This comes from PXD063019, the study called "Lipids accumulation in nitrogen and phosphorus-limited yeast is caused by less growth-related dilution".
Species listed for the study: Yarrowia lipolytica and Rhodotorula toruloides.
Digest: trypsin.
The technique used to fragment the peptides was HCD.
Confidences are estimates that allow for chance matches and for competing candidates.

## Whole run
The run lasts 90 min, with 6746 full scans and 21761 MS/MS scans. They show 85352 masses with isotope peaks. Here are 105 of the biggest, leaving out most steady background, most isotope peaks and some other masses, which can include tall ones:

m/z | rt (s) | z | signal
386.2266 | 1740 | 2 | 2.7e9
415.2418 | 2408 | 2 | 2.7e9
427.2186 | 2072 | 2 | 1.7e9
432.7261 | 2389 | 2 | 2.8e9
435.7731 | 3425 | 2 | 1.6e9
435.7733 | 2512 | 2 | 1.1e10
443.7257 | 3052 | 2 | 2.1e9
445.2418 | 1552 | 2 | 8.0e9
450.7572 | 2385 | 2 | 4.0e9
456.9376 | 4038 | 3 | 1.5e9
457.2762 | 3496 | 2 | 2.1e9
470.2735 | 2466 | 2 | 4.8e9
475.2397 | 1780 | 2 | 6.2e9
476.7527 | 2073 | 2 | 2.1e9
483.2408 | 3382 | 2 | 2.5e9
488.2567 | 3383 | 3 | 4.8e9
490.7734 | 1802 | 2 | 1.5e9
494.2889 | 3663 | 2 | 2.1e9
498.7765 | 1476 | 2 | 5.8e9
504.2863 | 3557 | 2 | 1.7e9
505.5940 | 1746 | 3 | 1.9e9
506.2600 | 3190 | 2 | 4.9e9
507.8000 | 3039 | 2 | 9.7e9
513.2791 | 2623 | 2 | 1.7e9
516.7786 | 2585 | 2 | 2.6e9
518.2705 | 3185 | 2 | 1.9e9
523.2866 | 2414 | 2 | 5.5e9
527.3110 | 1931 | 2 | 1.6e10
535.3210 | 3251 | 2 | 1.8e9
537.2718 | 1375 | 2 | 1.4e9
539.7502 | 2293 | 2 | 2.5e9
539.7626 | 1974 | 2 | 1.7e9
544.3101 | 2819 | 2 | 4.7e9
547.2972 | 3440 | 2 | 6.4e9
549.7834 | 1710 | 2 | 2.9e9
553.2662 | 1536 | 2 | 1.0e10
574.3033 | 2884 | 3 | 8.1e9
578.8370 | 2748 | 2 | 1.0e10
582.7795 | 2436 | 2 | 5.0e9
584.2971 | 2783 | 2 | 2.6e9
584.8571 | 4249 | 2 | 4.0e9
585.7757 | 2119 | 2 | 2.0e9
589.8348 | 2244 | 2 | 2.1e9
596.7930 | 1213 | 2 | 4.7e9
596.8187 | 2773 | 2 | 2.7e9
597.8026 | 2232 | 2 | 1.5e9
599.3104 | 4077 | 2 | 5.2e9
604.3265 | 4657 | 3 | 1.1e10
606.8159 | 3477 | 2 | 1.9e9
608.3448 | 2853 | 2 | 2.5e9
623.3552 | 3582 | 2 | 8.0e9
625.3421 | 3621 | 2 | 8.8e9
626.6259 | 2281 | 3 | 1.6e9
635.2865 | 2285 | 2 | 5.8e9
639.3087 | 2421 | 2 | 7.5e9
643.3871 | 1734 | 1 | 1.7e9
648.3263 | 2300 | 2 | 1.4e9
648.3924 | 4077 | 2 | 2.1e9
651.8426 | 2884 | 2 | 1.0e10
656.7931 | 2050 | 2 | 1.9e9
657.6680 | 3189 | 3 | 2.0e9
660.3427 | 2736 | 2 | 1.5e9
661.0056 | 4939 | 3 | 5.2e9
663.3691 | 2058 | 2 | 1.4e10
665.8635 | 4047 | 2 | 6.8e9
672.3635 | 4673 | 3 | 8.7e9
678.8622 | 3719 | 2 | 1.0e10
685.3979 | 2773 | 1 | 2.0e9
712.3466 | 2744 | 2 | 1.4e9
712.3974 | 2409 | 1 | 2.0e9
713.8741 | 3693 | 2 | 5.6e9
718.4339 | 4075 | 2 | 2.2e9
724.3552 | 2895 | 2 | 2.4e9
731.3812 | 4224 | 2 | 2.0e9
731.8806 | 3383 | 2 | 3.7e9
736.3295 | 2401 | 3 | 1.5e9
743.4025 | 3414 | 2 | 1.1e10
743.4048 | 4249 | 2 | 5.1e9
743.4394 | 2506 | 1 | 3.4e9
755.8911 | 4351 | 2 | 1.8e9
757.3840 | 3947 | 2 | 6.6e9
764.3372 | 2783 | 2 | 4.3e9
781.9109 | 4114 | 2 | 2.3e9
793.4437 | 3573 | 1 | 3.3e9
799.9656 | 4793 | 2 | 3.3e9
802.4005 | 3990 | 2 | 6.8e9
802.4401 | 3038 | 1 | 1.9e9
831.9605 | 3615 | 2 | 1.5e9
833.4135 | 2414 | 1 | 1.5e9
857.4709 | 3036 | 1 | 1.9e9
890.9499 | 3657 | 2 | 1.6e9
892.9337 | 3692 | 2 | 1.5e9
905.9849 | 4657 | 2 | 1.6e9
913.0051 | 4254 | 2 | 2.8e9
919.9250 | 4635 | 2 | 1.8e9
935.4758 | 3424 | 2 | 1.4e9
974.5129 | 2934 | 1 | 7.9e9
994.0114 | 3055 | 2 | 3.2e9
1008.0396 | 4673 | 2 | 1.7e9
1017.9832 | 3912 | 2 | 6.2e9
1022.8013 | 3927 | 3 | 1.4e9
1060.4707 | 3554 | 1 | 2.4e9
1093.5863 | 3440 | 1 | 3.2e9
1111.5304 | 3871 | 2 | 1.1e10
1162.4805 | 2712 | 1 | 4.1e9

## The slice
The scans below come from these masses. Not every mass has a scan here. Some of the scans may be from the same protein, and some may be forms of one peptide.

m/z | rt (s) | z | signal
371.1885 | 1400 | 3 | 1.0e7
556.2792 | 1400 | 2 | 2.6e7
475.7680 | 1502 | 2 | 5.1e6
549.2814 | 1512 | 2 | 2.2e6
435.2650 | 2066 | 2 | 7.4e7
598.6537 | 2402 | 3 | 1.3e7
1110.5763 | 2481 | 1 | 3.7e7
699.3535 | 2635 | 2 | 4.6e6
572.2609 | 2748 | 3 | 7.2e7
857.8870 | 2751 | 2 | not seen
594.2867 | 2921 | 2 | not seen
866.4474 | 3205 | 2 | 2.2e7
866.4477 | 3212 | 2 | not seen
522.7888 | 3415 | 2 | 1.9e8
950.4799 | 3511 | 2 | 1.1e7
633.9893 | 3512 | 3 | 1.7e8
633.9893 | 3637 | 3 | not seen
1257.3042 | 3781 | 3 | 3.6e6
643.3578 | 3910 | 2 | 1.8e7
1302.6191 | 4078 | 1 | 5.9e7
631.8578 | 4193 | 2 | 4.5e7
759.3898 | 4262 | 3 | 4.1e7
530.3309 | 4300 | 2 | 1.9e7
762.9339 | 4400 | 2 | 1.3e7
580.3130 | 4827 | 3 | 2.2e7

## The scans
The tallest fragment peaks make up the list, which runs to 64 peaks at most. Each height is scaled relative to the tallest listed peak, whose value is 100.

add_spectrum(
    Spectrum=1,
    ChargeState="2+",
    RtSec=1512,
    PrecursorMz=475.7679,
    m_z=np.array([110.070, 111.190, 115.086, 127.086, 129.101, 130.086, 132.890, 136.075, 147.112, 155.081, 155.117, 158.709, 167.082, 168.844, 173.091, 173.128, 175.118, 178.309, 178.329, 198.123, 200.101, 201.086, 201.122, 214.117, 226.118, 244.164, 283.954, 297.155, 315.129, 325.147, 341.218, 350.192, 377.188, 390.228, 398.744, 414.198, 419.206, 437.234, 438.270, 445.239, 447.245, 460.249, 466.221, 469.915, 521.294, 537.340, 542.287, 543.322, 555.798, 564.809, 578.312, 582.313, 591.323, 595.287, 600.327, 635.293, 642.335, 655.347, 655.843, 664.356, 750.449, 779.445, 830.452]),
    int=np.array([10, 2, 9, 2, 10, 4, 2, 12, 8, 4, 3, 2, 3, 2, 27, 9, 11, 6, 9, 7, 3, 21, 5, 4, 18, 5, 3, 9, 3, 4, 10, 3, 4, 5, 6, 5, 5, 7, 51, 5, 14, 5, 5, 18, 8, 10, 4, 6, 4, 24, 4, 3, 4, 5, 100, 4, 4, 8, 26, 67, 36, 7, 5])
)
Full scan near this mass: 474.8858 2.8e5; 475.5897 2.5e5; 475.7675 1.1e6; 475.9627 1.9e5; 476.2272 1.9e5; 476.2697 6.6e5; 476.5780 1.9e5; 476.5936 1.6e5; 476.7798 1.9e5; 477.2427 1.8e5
Proposed peptides:
1. AEGGVVPPPK: 0.99
From: ATP-dependent RNA helicase (FGENESH: predicted gene_13.221, A0A0K3CPZ5)
Annotation: y4 438.27 | y8 750.45 | a2 173.09 | b2 201.09 | y1-H2O 129.10 | y5 537.34 | y3 341.22 | y1 147.11 | y2 244.16 | b5 414.20 | y1-NH3 130.09 | internal GGV 214.12 | b4 315.13

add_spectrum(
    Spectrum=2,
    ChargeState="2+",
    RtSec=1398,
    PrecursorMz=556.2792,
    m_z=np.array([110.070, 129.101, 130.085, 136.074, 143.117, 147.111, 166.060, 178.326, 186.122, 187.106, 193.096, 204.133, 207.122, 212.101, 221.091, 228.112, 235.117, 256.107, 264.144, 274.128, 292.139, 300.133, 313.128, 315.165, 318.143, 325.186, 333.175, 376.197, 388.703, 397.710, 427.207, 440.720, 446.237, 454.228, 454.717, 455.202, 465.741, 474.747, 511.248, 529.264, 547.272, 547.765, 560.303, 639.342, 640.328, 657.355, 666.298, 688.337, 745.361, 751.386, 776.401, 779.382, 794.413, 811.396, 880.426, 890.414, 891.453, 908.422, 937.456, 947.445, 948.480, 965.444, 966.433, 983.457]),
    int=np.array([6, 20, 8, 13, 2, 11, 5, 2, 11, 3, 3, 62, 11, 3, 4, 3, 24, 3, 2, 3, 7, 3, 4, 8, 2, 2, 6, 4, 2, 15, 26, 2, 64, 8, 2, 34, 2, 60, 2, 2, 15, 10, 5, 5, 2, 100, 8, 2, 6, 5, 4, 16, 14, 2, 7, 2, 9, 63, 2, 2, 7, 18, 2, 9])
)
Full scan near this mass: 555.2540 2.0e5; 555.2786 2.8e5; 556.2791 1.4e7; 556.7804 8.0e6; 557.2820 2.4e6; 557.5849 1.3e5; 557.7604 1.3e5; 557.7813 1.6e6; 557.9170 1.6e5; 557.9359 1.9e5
Proposed peptides:
1. YGPHPNLEGK: 0.99
From: Uncharacterized protein (FGENESH: predicted gene_14.57, A0A0K3CTU0)
Annotation: y6 657.36 | y8++ 446.24 | b8 908.42 | y2 204.13 | y9++ 474.75 | b4 455.20 | a4 427.21 | internal PH 235.12 | y1-H2O 129.10 | b9 965.44 | b7 779.38 | y7++ 397.71 | prec-H2O++ 547.27 | y7 794.41 | Y immonium 136.07 | internal PH-CO 207.12 | y2-H2O 186.12 | y1 147.11 | prec-NH3++ 547.77 | b6 666.30 | y1-NH3 130.09 | y3-H2O 315.17 | internal PNLE 454.23 | y9 948.48 | a8 880.43 | internal GPH 292.14 | H immonium 110.07 | y3 333.18 | a7 751.39 | y6-H2O 639.34 | y5 560.30 | b2 221.09 | y7-H2O 776.40 | internal PN 212.10 | b3-H2O 300.13 | y2-NH3 187.11 | a2 193.10 | b8-H2O 890.41 | y9-H2O++ 465.74 | internal PHPNLE 688.34 | internal PNL 325.19 | b8++ 454.72 | b3 318.14 | y6-NH3 640.33 | internal PNLEG 511.25 | y7-H2O++ 388.70

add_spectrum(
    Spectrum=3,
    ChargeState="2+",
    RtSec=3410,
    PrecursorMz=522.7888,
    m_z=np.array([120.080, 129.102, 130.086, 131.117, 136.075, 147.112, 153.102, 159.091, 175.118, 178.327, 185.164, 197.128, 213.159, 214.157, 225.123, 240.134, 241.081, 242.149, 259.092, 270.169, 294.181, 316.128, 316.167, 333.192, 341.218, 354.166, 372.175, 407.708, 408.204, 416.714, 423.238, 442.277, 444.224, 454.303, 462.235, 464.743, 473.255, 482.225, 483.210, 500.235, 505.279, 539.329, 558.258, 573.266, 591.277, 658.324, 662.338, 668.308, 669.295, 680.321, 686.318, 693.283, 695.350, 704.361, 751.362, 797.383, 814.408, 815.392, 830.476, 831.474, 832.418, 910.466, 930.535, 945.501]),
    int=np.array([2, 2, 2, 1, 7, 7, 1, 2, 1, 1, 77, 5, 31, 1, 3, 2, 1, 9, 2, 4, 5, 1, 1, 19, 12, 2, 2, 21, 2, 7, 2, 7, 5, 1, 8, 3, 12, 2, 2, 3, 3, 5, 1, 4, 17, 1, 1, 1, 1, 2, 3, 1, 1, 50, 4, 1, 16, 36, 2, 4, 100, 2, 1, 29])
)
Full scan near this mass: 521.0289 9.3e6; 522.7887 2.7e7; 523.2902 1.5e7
Proposed peptides:
1. VLQLEEWK: 0.99
From: Putative Exopolyphosphatase (FGENESH: predicted gene_6.365, A0A0K3CG82)
Annotation: y6 832.42 | a2 185.16 | y5 704.36 | y6-NH3 815.39 | b2 213.16 | y7 945.50 | y6-H2O++ 407.71 | y2 333.19 | y4 591.28 | y6-H2O 814.41 | b3 341.22 | y7++ 473.26 | internal LQ 242.15 | y3 462.24 | y6++ 416.71 | y1 147.11 | y3-H2O 444.22 | y4-H2O 573.27 | internal QLEE 500.24 | y7-NH3++ 464.74 | W immonium 159.09 | y1-NH3 130.09 | y6-NH3++ 408.20 | internal LEE 372.18 | y1-H2O 129.10 | internal LEE-H2O 354.17 | internal EE 259.09 | internal EW 316.13 | internal LQ-CO 214.16 | b4 454.30 | y2-NH3 316.17 | internal LEEW 558.26 | internal EE-H2O 241.08

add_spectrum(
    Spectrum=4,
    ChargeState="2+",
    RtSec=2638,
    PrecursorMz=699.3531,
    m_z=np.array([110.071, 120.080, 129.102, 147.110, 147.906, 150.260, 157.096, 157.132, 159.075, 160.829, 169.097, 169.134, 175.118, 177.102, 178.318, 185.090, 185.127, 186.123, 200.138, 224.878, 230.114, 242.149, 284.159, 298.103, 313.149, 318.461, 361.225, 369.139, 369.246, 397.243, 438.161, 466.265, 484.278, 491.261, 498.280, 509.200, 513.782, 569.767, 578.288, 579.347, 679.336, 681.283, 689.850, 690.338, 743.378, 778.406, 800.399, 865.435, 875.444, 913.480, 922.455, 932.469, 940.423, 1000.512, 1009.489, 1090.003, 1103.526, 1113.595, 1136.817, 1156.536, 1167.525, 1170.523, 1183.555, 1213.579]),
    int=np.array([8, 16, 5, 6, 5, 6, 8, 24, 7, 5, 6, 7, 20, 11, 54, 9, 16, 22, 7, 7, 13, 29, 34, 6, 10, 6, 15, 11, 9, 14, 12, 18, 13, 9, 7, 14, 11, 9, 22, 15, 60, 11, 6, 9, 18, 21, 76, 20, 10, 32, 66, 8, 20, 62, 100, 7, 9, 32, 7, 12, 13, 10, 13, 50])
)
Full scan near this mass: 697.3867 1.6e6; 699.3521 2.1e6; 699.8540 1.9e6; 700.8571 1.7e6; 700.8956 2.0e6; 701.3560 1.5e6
Proposed peptides:
1. ALGFSGSVTSTGSAR: 0.99
From: Uncharacterized protein (FGENESH: predicted gene_14.57, A0A0K3CTU0)
Annotation: y11 1009.49 | y10 922.46 | y7 679.34 | y13 1213.58 | b3 242.15 | a2 157.13 | y6 578.29 | y8 778.41 | y1 175.12 | y9 865.44 | b2 185.13 | F immonium 120.08 | y5 491.26 | internal TG 159.08

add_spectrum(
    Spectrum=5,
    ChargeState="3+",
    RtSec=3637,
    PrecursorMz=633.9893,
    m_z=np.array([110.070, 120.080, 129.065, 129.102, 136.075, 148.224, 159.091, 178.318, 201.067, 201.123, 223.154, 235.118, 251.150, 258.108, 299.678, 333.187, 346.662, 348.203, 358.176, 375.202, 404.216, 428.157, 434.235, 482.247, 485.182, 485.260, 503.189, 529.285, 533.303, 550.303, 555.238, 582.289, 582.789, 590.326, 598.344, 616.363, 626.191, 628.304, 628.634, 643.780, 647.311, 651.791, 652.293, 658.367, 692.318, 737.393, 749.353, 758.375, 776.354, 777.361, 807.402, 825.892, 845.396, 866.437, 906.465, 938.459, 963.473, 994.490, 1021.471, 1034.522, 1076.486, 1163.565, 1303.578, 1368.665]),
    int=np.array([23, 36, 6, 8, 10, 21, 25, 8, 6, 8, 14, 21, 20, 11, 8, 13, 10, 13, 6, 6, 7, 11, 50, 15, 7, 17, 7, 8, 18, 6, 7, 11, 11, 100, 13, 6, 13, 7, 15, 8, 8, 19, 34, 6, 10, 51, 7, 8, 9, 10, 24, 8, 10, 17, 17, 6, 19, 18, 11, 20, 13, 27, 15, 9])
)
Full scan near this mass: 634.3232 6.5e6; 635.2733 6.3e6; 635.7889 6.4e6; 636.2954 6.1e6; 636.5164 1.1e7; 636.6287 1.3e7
Proposed peptides:
1. IGEHLQEVGAEFGVTTGR: 0.99
From: Adenylosuccinate synthetase (AAT19DRAFT_12170, A0A2T0AFH0)
Annotation: y6 590.33 | y7 737.39 | y4 434.24 | F immonium 120.08 | b11 1163.57 | b7 807.40 | H immonium 110.07 | internal HL 251.15 | b10 1034.52 | b9 963.47 | y10 994.49 | y5 533.30 | y8 866.44 | b8 906.47 | b9++ 482.25 | prec-NH3+++ 13C 628.63 | internal HL-CO 223.15 | y3 333.19 | internal QE 258.11 | b11++ 13C 582.79 | b11++ 582.29 | b12-NH3++ 647.31 | internal VT 201.12 | prec-NH3+++ 628.30 | internal GA 129.07 | b5 550.30

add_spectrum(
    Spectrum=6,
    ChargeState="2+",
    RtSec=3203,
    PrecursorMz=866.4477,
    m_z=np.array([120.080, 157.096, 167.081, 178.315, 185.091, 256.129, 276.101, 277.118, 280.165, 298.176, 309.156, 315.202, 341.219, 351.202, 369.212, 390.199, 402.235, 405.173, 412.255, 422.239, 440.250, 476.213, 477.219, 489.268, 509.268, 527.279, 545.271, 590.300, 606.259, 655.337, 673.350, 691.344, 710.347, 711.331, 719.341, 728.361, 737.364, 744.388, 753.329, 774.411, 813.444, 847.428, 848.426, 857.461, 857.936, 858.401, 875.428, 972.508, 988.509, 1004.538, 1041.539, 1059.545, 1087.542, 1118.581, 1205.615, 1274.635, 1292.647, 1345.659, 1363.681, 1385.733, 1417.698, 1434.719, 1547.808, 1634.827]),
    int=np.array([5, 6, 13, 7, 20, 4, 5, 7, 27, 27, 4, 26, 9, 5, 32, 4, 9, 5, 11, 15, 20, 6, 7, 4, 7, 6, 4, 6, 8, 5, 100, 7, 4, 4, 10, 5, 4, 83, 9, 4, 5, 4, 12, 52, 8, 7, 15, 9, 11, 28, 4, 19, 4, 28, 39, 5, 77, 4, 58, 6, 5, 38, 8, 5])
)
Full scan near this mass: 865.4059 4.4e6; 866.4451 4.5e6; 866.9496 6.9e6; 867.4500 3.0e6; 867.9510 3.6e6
Proposed peptides:
1. PSLAASSNFIAPSSSPAK: 0.99
From: JmjC domain-containing protein (FGENESH: predicted gene_5.504, A0A0K3CDV1)
Annotation: y7 673.35 | y8 744.39 | y13 1292.65 | y14 1363.68 | y12 1205.62 | y15 1434.72 | b4 369.21 | y11 1118.58 | y10 1004.54 | b3 298.18 | b3-H2O 280.17 | y3 315.20 | b2 185.09 | b5 440.25 | b11 1059.55 | b9 875.43 | b5-H2O 422.24 | b2-H2O 167.08 | b10 988.51 | a5 412.26 | y4 402.24 | a4 341.22 | prec-NH3++ 857.94 | y16 1547.81 | b6-H2O 509.27 | b9-NH3 858.40 | b6 527.28 | a2 157.10 | y17 1634.83 | y7-H2O 655.34 | b8 728.36 | b4-H2O 351.20 | b15 1417.70 | F immonium 120.08 | y13-H2O 1274.64 | y16++ 774.41 | b11-H2O 1041.54 | b8-H2O 710.35 | a9 847.43 | internal APS 256.13 | y5 489.27 | b8-NH3 711.33

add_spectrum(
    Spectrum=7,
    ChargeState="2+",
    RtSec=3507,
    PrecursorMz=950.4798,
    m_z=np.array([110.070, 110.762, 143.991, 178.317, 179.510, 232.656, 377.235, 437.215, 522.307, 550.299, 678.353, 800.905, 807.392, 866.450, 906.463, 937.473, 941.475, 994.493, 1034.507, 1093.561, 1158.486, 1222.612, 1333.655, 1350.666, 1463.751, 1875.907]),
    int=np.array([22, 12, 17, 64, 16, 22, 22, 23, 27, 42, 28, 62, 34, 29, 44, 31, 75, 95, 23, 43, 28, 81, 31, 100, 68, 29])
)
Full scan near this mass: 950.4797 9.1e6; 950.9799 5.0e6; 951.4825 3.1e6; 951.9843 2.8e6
Same neutral mass as scan 5, at another charge, but 2 min earlier. The peaks in common include scan 5's b5, b7, b8, y8 and y10.
Proposed peptides:
1. IGEHLQEVGAEFGVTTGR: 0.90
From: Adenylosuccinate synthetase (AAT19DRAFT_12170, A0A2T0AFH0)
Annotation: y13 1350.67 | y10 994.49 | y12 1222.61 | prec-H2O++ 941.48 | y14 1463.75 | y15++ 800.91 | b8 906.46 | y11 1093.56 | b5 550.30 | b7 807.39 | y9 937.47 | y13-NH3 1333.66 | y8 866.45 | b6 678.35 | a5 522.31 | b4 437.22 | H immonium 110.07

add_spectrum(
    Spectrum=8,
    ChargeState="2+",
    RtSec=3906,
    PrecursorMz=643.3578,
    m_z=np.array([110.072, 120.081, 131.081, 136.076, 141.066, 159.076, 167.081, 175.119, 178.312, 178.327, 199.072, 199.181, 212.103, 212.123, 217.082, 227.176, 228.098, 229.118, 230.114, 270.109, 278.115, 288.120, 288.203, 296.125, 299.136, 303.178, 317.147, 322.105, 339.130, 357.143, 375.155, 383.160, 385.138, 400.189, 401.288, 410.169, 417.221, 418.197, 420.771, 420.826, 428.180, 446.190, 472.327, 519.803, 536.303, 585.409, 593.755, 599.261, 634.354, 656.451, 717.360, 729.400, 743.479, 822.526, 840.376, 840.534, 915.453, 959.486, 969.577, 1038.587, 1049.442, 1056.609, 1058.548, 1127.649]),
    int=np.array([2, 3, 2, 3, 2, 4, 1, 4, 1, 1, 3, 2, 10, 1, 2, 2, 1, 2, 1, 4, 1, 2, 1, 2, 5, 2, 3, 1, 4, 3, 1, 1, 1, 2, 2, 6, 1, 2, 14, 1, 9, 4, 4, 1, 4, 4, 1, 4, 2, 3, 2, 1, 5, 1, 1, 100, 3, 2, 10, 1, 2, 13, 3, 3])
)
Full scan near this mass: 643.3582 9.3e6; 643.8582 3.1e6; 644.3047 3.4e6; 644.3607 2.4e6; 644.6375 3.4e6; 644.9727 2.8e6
Proposed peptides:
1. ASASEPSALALLR: 0.99
From: Large ribosomal subunit protein bL21m (FGENESH: predicted gene_16.161, A0A0K3CNU6)
Annotation: y8 840.53 | y8++ 420.77 | y10 1056.61 | y9 969.58 | b3-H2O 212.10 | b5-H2O 428.18 | b4-H2O 299.14 | y7 743.48 | b5 446.19 | internal ASE-H2O 270.11 | b2 159.08 | y4 472.33 | y5 585.41 | y1 175.12 | y11 1127.65 | y6 656.45 | b4 317.15 | internal SE-H2O 199.07 | internal ASE 288.12 | internal SE 217.08 | y3 401.29 | prec-H2O++ 634.35 | a2 131.08 | a5 418.20 | b2-H2O 141.07 | internal LL-CO 199.18 | internal LL 227.18 | y8-H2O 822.53 | y10-H2O++ 519.80 | y2 288.20 | internal SASE 375.16 | b3 230.11

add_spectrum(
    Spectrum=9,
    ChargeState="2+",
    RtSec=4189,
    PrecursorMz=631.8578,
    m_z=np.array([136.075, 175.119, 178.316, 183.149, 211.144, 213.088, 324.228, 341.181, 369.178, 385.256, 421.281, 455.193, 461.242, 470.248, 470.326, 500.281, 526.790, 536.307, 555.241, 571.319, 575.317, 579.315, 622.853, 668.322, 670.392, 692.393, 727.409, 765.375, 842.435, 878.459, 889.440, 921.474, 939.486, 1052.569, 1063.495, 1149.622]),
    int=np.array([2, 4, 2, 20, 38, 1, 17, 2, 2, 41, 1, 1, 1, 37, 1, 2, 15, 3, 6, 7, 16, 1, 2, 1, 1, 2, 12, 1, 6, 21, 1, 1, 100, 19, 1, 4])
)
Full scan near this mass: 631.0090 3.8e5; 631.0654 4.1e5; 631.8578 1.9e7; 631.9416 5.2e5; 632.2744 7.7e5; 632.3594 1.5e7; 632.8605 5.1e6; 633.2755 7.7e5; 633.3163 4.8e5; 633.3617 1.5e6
Proposed peptides:
1. LPLPDGVADPLR: 0.99
From: RHTO0S04e02146g1_1 (RHTO0S_04e02146g, A0A061ANM3)
Annotation: y9 939.49 | y3 385.26 | b2 211.14 | y9++ 470.25 | b9 878.46 | a2 183.15 | y10 1052.57 | b3 324.23 | y11++ 575.32 | y10++ 526.79 | y7 727.41 | y5 571.32 | y8 842.44 | internal PDGVAD 555.24 | y1 175.12 | y11 1149.62 | b5 536.31 | y4 500.28 | b7 692.39 | internal PDGV 369.18 | prec-H2O++ 622.85 | y9-H2O++ 461.24 | y9-H2O 921.47 | b4 421.28 | y6 670.39 | internal PD 213.09 | internal PLPDGV 579.32

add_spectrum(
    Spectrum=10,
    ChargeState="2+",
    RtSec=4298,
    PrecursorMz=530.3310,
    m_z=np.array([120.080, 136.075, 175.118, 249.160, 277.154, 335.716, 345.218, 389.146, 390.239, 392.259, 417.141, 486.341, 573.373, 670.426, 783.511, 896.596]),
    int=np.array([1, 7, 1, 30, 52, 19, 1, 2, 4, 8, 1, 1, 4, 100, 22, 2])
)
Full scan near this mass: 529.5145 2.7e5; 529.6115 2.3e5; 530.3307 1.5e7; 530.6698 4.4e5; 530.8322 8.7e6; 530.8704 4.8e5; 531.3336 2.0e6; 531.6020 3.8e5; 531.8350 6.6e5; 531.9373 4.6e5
Proposed peptides:
1. YLIPSVVIR: 0.99
From: Nicotinamide-nucleotide adenylyltransferase (FGENESH: predicted gene_12.325, A0A0K3CKY6)
Annotation: y6 670.43 | b2 277.15 | a2 249.16 | y7 783.51 | y6++ 335.72 | y7++ 392.26 | Y immonium 136.08 | b3 390.24 | y5 573.37 | y8 896.60 | y1 175.12 | y4 486.34

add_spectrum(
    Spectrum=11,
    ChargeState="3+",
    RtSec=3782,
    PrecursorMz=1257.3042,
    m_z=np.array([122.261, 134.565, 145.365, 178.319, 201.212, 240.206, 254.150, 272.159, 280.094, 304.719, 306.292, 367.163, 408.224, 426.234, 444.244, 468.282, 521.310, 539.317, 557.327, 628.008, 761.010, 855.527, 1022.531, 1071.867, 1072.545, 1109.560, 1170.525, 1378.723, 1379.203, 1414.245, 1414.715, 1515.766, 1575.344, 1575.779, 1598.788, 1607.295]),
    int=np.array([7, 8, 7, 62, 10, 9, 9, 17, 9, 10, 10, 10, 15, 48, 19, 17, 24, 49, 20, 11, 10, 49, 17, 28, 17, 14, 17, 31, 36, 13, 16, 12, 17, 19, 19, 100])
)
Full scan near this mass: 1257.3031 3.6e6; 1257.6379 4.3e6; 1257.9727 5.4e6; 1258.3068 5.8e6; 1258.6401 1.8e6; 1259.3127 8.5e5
Proposed peptides:
1. SALATLPSSDAPSSQANKPPAGPPGPM[Oxidation]QQDPSLILQGK: 0.60
From: BY PROTMAP: gi|647399587|emb|CDR44466.1| RHTO0S09e04632g1_1 [Rhodosporidium toruloides] (FGENESH: predicted gene_11.156, A0A0K3CJG4), if the peptide is right
Annotation: y32++ 1607.30 | y8 855.53 | b6-H2O 539.32 | b5-H2O 426.23 | y27++ 1378.72 | b6 557.33 | b5 444.24 | b17 1598.79 | y20++ 1022.53 | b3 272.16 | y28++ 1414.25 | b3-H2O 254.15

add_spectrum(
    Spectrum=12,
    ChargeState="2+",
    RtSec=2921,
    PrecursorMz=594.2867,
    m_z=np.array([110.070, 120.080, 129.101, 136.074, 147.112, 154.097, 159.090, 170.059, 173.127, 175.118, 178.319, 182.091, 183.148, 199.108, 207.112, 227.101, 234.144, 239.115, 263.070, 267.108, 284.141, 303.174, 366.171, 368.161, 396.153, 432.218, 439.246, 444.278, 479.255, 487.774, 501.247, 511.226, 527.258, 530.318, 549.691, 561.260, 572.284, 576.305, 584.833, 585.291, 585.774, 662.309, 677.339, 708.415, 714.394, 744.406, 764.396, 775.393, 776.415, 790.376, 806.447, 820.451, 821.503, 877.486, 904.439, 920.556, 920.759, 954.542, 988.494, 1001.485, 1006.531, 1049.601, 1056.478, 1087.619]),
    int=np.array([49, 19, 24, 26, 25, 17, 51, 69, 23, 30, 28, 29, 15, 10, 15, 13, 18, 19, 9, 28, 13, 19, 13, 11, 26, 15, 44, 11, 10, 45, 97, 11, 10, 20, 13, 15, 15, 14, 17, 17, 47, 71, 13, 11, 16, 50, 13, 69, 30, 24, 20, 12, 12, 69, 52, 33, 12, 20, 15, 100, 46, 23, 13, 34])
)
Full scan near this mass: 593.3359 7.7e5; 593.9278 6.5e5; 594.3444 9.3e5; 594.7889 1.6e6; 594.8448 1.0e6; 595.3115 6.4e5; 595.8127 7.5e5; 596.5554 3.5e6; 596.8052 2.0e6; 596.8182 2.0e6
Proposed peptides:
1. WPELTEEQR: 0.99
From: ATP-dependent RNA helicase (FGENESH: predicted gene_13.221, A0A0K3CPZ5)
Annotation: y8 1001.49 | y8++ 501.25 | y5 662.31 | y6 775.39 | y7 904.44 | W immonium 159.09 | prec-NH3++ 585.77 | y1 175.12 | y2 303.17 | y4 561.26 | y3 432.22 | b2 284.14

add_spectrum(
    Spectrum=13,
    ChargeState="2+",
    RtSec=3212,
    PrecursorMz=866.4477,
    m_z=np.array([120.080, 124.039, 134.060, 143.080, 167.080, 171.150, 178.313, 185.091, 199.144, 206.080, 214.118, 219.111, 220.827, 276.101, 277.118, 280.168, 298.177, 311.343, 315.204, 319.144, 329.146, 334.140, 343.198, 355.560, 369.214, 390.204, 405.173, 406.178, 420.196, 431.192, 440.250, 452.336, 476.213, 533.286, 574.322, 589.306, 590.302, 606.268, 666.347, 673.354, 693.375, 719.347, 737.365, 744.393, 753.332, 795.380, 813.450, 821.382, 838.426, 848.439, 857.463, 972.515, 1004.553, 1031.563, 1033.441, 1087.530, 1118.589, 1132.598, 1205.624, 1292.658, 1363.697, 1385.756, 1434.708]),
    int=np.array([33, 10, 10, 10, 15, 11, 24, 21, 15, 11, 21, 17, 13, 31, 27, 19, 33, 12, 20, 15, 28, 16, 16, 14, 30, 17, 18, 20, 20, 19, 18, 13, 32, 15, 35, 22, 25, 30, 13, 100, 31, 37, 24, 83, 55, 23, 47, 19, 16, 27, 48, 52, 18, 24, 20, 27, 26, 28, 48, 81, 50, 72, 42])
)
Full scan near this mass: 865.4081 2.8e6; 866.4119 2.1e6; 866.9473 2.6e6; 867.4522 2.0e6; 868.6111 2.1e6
Same precursor as scan 6 and at about the same time. Recurring here: scan 6's y7, y8, y10, y11, y12, y13, y14 and y15.
Proposed peptides:
1. PSLAASSNFIAPSSSPAK: 0.99
From: JmjC domain-containing protein (FGENESH: predicted gene_5.504, A0A0K3CDV1)
Annotation: y7 673.35 | y8 744.39 | y13 1292.66 | y14 1363.70 | y9 857.46 | y12 1205.62 | y15 1434.71 | F immonium 120.08 | b3 298.18 | b4 369.21 | y11 1118.59 | b2 185.09 | y3 315.20 | b3-H2O 280.17 | y10 1004.55 | b5 440.25 | internal SLAA 343.20 | b2-H2O 167.08

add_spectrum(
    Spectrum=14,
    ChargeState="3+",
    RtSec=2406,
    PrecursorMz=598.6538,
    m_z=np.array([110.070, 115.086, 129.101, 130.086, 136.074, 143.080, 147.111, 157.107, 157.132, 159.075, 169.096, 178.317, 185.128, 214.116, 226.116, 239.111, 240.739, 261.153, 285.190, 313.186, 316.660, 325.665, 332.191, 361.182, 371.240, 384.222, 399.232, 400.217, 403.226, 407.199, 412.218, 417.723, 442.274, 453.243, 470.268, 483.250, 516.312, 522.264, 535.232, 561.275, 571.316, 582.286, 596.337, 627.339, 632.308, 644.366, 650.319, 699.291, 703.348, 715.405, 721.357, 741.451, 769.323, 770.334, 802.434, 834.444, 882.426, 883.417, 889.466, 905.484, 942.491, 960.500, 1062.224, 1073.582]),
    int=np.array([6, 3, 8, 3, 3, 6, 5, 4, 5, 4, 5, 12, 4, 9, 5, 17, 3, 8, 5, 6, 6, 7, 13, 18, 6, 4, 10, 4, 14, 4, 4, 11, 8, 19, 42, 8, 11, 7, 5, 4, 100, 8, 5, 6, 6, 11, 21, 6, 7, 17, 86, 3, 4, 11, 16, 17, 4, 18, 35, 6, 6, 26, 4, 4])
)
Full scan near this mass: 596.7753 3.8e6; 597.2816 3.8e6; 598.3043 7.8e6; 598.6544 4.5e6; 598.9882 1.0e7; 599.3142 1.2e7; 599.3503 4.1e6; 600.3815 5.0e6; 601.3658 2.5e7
Proposed peptides:
1. THPAATAAIASSAQLAANK: 0.99
From: Large ribosomal subunit protein bL21m (FGENESH: predicted gene_16.161, A0A0K3CNU6)
Annotation: b8 721.36 | y9 889.47 | y10 960.50 | b7 650.32 | b10++ 453.24 | b8++ 361.18 | b2 239.11 | b9 834.44 | y7 715.41 | y8 802.43 | y4 403.23 | y3 332.19 | y5 516.31 | b9++ 417.72 | y6 644.37 | y2 261.15 | internal PAATAA 483.25 | y1-H2O 129.10 | b8-H2O 703.35 | b7++ 325.67 | y10-H2O 942.49 | y6-NH3 627.34 | b7-H2O 632.31 | b10 905.48 | internal AQL 313.19 | b7-H2O++ 316.66 | internal AA 143.08 | H immonium 110.07 | internal PA 169.10 | internal AI-CO 157.13 | y1 147.11 | y11 1073.58 | internal AQLA 384.22 | b6-H2O 561.28 | b4 407.20 | internal AI 185.13 | internal PAATA 412.22 | internal AS 159.08 | internal SAQL 400.22 | internal AA-CO 115.09 | y1-NH3 130.09

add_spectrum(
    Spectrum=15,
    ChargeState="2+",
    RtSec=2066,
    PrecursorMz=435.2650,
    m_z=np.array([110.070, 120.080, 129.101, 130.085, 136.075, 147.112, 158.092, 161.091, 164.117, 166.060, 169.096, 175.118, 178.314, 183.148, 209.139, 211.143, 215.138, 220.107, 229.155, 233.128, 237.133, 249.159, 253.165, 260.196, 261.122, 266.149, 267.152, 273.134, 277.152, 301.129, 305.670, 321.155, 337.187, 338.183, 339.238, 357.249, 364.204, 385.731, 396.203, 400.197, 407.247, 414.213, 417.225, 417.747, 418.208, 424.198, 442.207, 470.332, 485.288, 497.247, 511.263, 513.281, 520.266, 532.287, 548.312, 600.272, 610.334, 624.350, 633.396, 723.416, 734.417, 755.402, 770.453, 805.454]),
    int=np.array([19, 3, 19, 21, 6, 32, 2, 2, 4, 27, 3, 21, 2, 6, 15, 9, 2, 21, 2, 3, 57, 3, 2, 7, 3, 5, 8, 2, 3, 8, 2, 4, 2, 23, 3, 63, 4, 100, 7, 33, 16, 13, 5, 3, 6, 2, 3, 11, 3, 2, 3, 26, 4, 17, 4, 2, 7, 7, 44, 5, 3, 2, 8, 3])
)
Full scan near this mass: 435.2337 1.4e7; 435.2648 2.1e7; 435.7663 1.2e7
Proposed peptides:
1. VHYIPLK: 0.99
From: Glycosyltransferase family 90 protein (Rt10032_c02g1158, A0A511K9W3)
Annotation: y6++ 385.73 | y3 357.25 | b2 237.13 | y5 633.40 | b3 400.20 | y1 147.11 | b4 513.28 | y1-NH3 130.09 | y1-H2O 129.10 | H immonium 110.07 | a2 209.14 | internal HYI 414.21 | y4 470.33 | internal IP 211.14 | internal HY 301.13 | y6 770.45 | b5 610.33 | y2 260.20 | internal IP-CO 183.15 | Y immonium 136.08 | b6 723.42 | a4 485.29 | y3-H2O 339.24 | internal YI 277.15 | internal YI-CO 249.16 | internal HYIP 511.26 | b5++ 305.67 | internal HY-CO 273.13

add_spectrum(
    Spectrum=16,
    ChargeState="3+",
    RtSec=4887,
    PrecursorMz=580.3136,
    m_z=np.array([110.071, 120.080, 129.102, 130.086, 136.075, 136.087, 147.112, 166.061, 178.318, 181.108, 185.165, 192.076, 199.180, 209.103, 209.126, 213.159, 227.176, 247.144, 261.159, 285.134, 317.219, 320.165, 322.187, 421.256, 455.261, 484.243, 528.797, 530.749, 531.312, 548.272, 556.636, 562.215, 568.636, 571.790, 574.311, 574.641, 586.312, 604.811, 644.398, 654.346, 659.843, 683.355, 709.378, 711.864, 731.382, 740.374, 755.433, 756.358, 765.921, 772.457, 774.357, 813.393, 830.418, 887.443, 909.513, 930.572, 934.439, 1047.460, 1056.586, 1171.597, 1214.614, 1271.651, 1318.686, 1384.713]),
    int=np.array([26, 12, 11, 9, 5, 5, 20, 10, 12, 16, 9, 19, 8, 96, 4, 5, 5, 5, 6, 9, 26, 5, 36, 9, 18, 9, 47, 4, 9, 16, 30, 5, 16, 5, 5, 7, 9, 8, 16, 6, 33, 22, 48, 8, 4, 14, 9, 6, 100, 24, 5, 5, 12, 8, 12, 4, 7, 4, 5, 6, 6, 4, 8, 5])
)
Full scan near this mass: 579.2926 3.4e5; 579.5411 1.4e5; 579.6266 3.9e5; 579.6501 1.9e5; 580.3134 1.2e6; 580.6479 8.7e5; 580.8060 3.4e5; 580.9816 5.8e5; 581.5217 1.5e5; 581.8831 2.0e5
Proposed peptides:
1. AHLVFDFHQIVDGLK: 0.99
From: Adenylosuccinate synthetase (AAT19DRAFT_12170, A0A2T0AFH0)
Annotation: y13++ 765.92 | b2 209.10 | y12++ 709.38 | y9++ 528.80 | b3 322.19 | y11++ 659.84 | y14+++ 556.64 | y3 317.22 | H immonium 110.07 | y7 772.46 | b6 683.36 | y1 147.11 | y8++ 455.26 | y6 644.40 | b9++ 548.27 | a2 181.11 | b13++ 740.37 | F immonium 120.08 | y8 909.51 | b7 830.42 | y1-H2O 129.10 | b8++ 484.24 | internal LV-CO 185.17 | internal FH 285.13 | y7-NH3 755.43 | y10++ 586.31 | y1-NH3 130.09 | b4 421.26 | y5 531.31 | y11 1318.69 | b10++ 604.81 | b12++ 711.86 | prec-NH3+++ 574.64 | b11++ 654.35 | y9 1056.59 | internal LV 213.16 | prec-H2O+++ 574.31 | internal VF 247.14

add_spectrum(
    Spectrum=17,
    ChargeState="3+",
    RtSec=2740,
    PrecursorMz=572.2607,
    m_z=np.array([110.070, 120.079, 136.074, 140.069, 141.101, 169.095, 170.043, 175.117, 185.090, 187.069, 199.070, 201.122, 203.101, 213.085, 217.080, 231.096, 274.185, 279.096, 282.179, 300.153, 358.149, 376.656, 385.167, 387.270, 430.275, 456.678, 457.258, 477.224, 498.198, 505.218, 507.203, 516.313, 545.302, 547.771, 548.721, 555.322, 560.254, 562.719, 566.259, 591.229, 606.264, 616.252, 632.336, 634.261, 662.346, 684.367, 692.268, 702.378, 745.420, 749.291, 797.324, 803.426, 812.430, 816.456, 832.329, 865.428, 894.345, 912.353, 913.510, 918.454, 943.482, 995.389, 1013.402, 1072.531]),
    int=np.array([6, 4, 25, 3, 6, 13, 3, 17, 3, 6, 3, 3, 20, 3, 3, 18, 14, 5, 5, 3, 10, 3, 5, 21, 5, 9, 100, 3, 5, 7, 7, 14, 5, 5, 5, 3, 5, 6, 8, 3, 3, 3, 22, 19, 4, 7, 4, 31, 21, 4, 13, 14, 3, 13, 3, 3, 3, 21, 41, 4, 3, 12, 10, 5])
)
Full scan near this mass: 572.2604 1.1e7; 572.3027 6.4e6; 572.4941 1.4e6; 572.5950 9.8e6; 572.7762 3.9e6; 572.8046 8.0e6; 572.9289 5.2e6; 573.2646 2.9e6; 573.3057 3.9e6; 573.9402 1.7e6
Proposed peptides:
1. YGHFEYDTEGEIVR: 0.99
From: Adenylosuccinate synthetase (AAT19DRAFT_12170, A0A2T0AFH0)
Annotation: y6 702.38 | Y immonium 136.07 | b7 912.35 | y3 387.27 | b5 634.26 | y1 175.12 | y2 274.19 | y4 516.31 | y7 803.43 | b6 797.32 | b8-H2O 995.39 | b3 358.15 | b8 1013.40 | b7++ 456.68 | prec-H2O+++ 566.26 | y6-H2O 684.37 | b4 505.22 | b8++ 507.20 | b9-H2O++ 562.72 | H immonium 110.07 | internal EG 187.07 | b8-H2O++ 498.20 | internal YD 279.10 | y8 918.45 | F immonium 120.08 | a5 606.26 | a4 477.22 | internal GEI 300.15 | internal DT-H2O 199.07 | b10-H2O++ 591.23 | internal DT 217.08 | b7-H2O 894.35 | b5-H2O 616.25 | y5-H2O 555.32
Likely co-fragmented peptide: TEPAISDALAR [z=2] - b2 231.10 | y4 430.28 | y5 545.30 | y6 632.34 | y7 745.42 | y8 816.46 | y9 913.51

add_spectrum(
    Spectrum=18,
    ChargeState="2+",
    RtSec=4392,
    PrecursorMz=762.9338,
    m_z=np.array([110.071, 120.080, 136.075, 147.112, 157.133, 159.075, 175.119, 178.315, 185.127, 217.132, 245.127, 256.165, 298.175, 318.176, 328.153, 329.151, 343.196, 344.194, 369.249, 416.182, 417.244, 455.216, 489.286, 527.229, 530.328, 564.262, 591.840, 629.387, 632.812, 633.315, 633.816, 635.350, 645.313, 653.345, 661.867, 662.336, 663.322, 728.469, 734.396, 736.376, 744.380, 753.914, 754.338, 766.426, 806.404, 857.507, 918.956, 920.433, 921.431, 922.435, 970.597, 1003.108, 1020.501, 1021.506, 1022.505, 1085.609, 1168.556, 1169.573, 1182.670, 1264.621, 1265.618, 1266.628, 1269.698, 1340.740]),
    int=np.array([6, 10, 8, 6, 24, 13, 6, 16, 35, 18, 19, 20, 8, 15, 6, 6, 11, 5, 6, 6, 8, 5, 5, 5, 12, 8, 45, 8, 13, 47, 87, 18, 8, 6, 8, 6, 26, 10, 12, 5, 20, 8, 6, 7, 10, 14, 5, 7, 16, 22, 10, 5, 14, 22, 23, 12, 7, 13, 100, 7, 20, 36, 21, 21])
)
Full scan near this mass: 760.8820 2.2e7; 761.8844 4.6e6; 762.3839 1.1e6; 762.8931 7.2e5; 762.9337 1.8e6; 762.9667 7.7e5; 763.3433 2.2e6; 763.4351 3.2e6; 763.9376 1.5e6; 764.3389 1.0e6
Proposed peptides:
1. ALASPDLEVVIVGNK: 0.99
From: BY PROTMAP: gi|472586251|gb|EMS23779.1| Ras-related protein Rab-4B [Rhodosporidium toruloides NP11] gi|647397663|emb|CDR40890.1| RHTO0S05e08394g1_1 [Rhodosporidium toruloides] (FGENESH: predicted gene_12.204, A0A0K3CMH9)
Annotation: y11 1182.67 | y11++ 591.84 | b2 185.13 | a2 157.13 | y12 1269.70 | y13 1340.74 | b3 256.17 | y12++ 635.35 | y3 318.18 | y8 857.51 | y5 530.33 | y10 1085.61 | b4 343.20 | y7 728.47 | y9 970.60 | y4 417.24 | y6 629.39 | y13-H2O++ 661.87 | internal PDLEVV 653.35 | y1 147.11 | internal VIVG 369.25

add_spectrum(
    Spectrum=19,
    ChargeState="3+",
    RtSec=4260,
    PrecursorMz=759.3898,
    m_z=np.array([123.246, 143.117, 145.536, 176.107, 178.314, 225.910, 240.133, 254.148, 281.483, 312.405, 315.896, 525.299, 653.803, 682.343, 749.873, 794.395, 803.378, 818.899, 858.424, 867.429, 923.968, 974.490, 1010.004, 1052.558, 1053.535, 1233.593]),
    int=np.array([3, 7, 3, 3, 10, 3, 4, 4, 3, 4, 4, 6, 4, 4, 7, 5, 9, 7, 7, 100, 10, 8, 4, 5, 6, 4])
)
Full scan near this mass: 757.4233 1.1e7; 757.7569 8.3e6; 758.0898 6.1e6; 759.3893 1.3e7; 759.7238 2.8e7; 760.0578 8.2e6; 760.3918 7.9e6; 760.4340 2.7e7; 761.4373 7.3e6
Proposed peptides:
1. GLSATLPPELMGGPPVPDREDK: 0.90
From: PPIase cyclophilin-type domain-containing protein (FGENESH: predicted gene_9.162, A0A0K3CKJ1)
Annotation: y16++ 867.43 | y17++ 923.97 | y18++ 974.49 | y7 858.42 | a2 143.12 | y15++ 818.90 | b6-H2O 525.30 | y20++ 1053.54 | y19++ 1010.00 | b3-H2O 240.13

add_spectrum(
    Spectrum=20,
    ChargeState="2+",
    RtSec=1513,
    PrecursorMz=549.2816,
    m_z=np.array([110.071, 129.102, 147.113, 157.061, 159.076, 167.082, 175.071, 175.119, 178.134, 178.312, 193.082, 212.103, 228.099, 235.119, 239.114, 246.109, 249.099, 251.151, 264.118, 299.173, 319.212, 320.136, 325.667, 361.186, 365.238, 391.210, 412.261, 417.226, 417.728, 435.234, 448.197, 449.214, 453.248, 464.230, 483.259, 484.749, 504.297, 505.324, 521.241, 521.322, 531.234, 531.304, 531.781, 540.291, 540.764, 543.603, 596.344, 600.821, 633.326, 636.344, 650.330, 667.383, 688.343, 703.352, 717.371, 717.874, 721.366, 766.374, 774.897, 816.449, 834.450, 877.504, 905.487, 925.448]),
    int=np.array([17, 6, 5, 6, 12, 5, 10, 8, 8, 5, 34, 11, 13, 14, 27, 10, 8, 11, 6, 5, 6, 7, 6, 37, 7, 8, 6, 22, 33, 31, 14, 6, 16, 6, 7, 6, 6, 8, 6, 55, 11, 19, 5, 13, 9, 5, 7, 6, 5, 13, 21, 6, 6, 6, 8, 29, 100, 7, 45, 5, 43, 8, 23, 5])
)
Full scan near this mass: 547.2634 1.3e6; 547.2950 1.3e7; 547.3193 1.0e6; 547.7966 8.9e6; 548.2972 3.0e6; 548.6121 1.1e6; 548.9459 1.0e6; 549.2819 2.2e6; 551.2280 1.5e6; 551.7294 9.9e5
Against scan 14, the neutral mass is about 696.39 Da lighter. The peaks in common include that scan's b7, b7++, b8, b8++, b9, b9++, b10 and b10++.
Proposed peptides:
1. THPAATAAIASS: 0.75
From: Large ribosomal subunit protein bL21m (FGENESH: predicted gene_16.161, A0A0K3CNU6), if the peptide is right
Annotation: b8 721.37 | b9 834.45 | b8++ 361.19 | y2 193.08 | b9++ 417.73 | b2 239.11 | b10 905.49 | b7 650.33 | H immonium 110.07 | b10++ 453.25 | internal HP 235.12 | internal AS 159.08 | y2-H2O 175.07 | y3-H2O 246.11 | internal PAATAA 483.26 | y3 264.12 | b8-H2O 703.35 | b7++ 325.67

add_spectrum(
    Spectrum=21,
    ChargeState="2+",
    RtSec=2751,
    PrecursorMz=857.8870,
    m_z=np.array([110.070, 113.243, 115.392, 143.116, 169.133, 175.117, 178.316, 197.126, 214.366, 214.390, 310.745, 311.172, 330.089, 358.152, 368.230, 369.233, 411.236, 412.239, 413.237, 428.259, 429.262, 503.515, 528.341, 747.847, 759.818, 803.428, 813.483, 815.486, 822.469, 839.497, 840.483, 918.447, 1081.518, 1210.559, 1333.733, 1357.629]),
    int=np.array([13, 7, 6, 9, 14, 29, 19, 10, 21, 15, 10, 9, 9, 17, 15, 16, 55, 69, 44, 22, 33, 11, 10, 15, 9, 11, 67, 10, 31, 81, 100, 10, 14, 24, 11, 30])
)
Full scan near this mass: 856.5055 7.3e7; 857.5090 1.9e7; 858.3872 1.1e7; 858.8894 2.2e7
The same neutral mass as scan 17, in a different charge state and at about the same time. Shared peaks include that scan's b3, y1, y7 and y8.
Proposed peptides:
1. YGHFEYDTEGEIVR: 0.99
From: Adenylosuccinate synthetase (AAT19DRAFT_12170, A0A2T0AFH0)
Annotation: y11 1357.63 | y1 175.12 | y10 1210.56 | b3 358.15 | y12++ 747.85 | y9 1081.52 | H immonium 110.07 | y7 803.43 | y8 918.45

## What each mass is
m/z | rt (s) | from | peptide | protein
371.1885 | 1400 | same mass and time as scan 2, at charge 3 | YGPHPNLEGK | Uncharacterized protein (A0A0K3CTU0)
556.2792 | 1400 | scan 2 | YGPHPNLEGK | Uncharacterized protein (A0A0K3CTU0)
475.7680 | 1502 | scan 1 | AEGGVVPPPK | ATP-dependent RNA helicase (A0A0K3CPZ5)
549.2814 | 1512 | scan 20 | THPAATAAIASS (uncertain) | Large ribosomal subunit protein bL21m (A0A0K3CNU6), if the peptide is right
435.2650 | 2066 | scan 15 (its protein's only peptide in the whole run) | VHYIPLK | Glycosyltransferase family 90 protein (A0A511K9W3) (rests on one peptide)
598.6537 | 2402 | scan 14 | THPAATAAIASSAQLAANK | Large ribosomal subunit protein bL21m (A0A0K3CNU6)
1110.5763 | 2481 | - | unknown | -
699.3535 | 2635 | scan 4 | ALGFSGSVTSTGSAR | Uncharacterized protein (A0A0K3CTU0)
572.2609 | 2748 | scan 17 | YGHFEYDTEGEIVR | Adenylosuccinate synthetase (A0A2T0AFH0)
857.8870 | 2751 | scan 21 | YGHFEYDTEGEIVR | Adenylosuccinate synthetase (A0A2T0AFH0)
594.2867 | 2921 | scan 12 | WPELTEEQR | ATP-dependent RNA helicase (A0A0K3CPZ5)
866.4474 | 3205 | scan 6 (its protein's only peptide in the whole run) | PSLAASSNFIAPSSSPAK | JmjC domain-containing protein (A0A0K3CDV1) (rests on one peptide)
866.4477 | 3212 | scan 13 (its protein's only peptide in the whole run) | PSLAASSNFIAPSSSPAK | JmjC domain-containing protein (A0A0K3CDV1) (rests on one peptide)
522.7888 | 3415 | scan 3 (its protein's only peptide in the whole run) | VLQLEEWK | Putative Exopolyphosphatase (A0A0K3CG82) (rests on one peptide)
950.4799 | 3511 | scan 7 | IGEHLQEVGAEFGVTTGR | Adenylosuccinate synthetase (A0A2T0AFH0)
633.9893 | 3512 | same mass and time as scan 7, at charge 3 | IGEHLQEVGAEFGVTTGR | Adenylosuccinate synthetase (A0A2T0AFH0)
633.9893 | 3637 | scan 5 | IGEHLQEVGAEFGVTTGR | Adenylosuccinate synthetase (A0A2T0AFH0)
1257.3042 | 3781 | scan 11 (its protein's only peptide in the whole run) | SALATLPSSDAPSSQANKPPAGPPGPM[Oxidation]QQDPSLILQGK (uncertain) | BY PROTMAP: gi|647399587|emb|CDR44466.1| RHTO0S09e04632g1_1 [Rhodosporidium toruloides] (A0A0K3CJG4), if the peptide is right (rests on one peptide)
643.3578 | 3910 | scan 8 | ASASEPSALALLR | Large ribosomal subunit protein bL21m (A0A0K3CNU6)
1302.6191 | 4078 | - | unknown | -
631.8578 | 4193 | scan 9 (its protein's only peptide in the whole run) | LPLPDGVADPLR | RHTO0S04e02146g1_1 (A0A061ANM3) (rests on one peptide)
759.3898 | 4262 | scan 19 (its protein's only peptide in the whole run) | GLSATLPPELMGGPPVPDREDK | PPIase cyclophilin-type domain-containing protein (A0A0K3CKJ1) (rests on one peptide)
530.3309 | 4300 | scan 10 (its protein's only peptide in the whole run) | YLIPSVVIR | Nicotinamide-nucleotide adenylyltransferase (A0A0K3CKY6) (rests on one peptide)
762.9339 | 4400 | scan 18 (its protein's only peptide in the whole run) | ALASPDLEVVIVGNK | BY PROTMAP: gi|472586251|gb|EMS23779.1| Ras-related protein Rab-4B [Rhodosporidium toruloides NP11] gi|647397663|emb|CDR40890.1| RHTO0S05e08394g1_1 [Rhodosporidium toruloides] (A0A0K3CMH9) (rests on one peptide)
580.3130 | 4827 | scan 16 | AHLVFDFHQIVDGLK | Adenylosuccinate synthetase (A0A2T0AFH0)

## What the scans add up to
- Scans 1 and 12: 2 peptides of ATP-dependent RNA helicase (FGENESH: predicted gene_13.221, A0A0K3CPZ5). These scans cover residues 277-285 and 315-324 of its 1021 residues.
- Scans 2 and 4: 2 peptides of Uncharacterized protein (FGENESH: predicted gene_14.57, A0A0K3CTU0). These scans cover residues 22-31 and 142-156 of its 425 residues.
- Scans 5, 7, 16, 17 and 21: 3 peptides of Adenylosuccinate synthetase (AAT19DRAFT_12170, A0A2T0AFH0). These scans cover residues 114-128, 183-196 and 293-310 of its 435 residues.
- Scans 8 and 14: 2 peptides of Large ribosomal subunit protein bL21m (FGENESH: predicted gene_16.161, A0A0K3CNU6). These scans cover residues 107-119 and 179-197 of its 283 residues. Scan 20 may belong here too.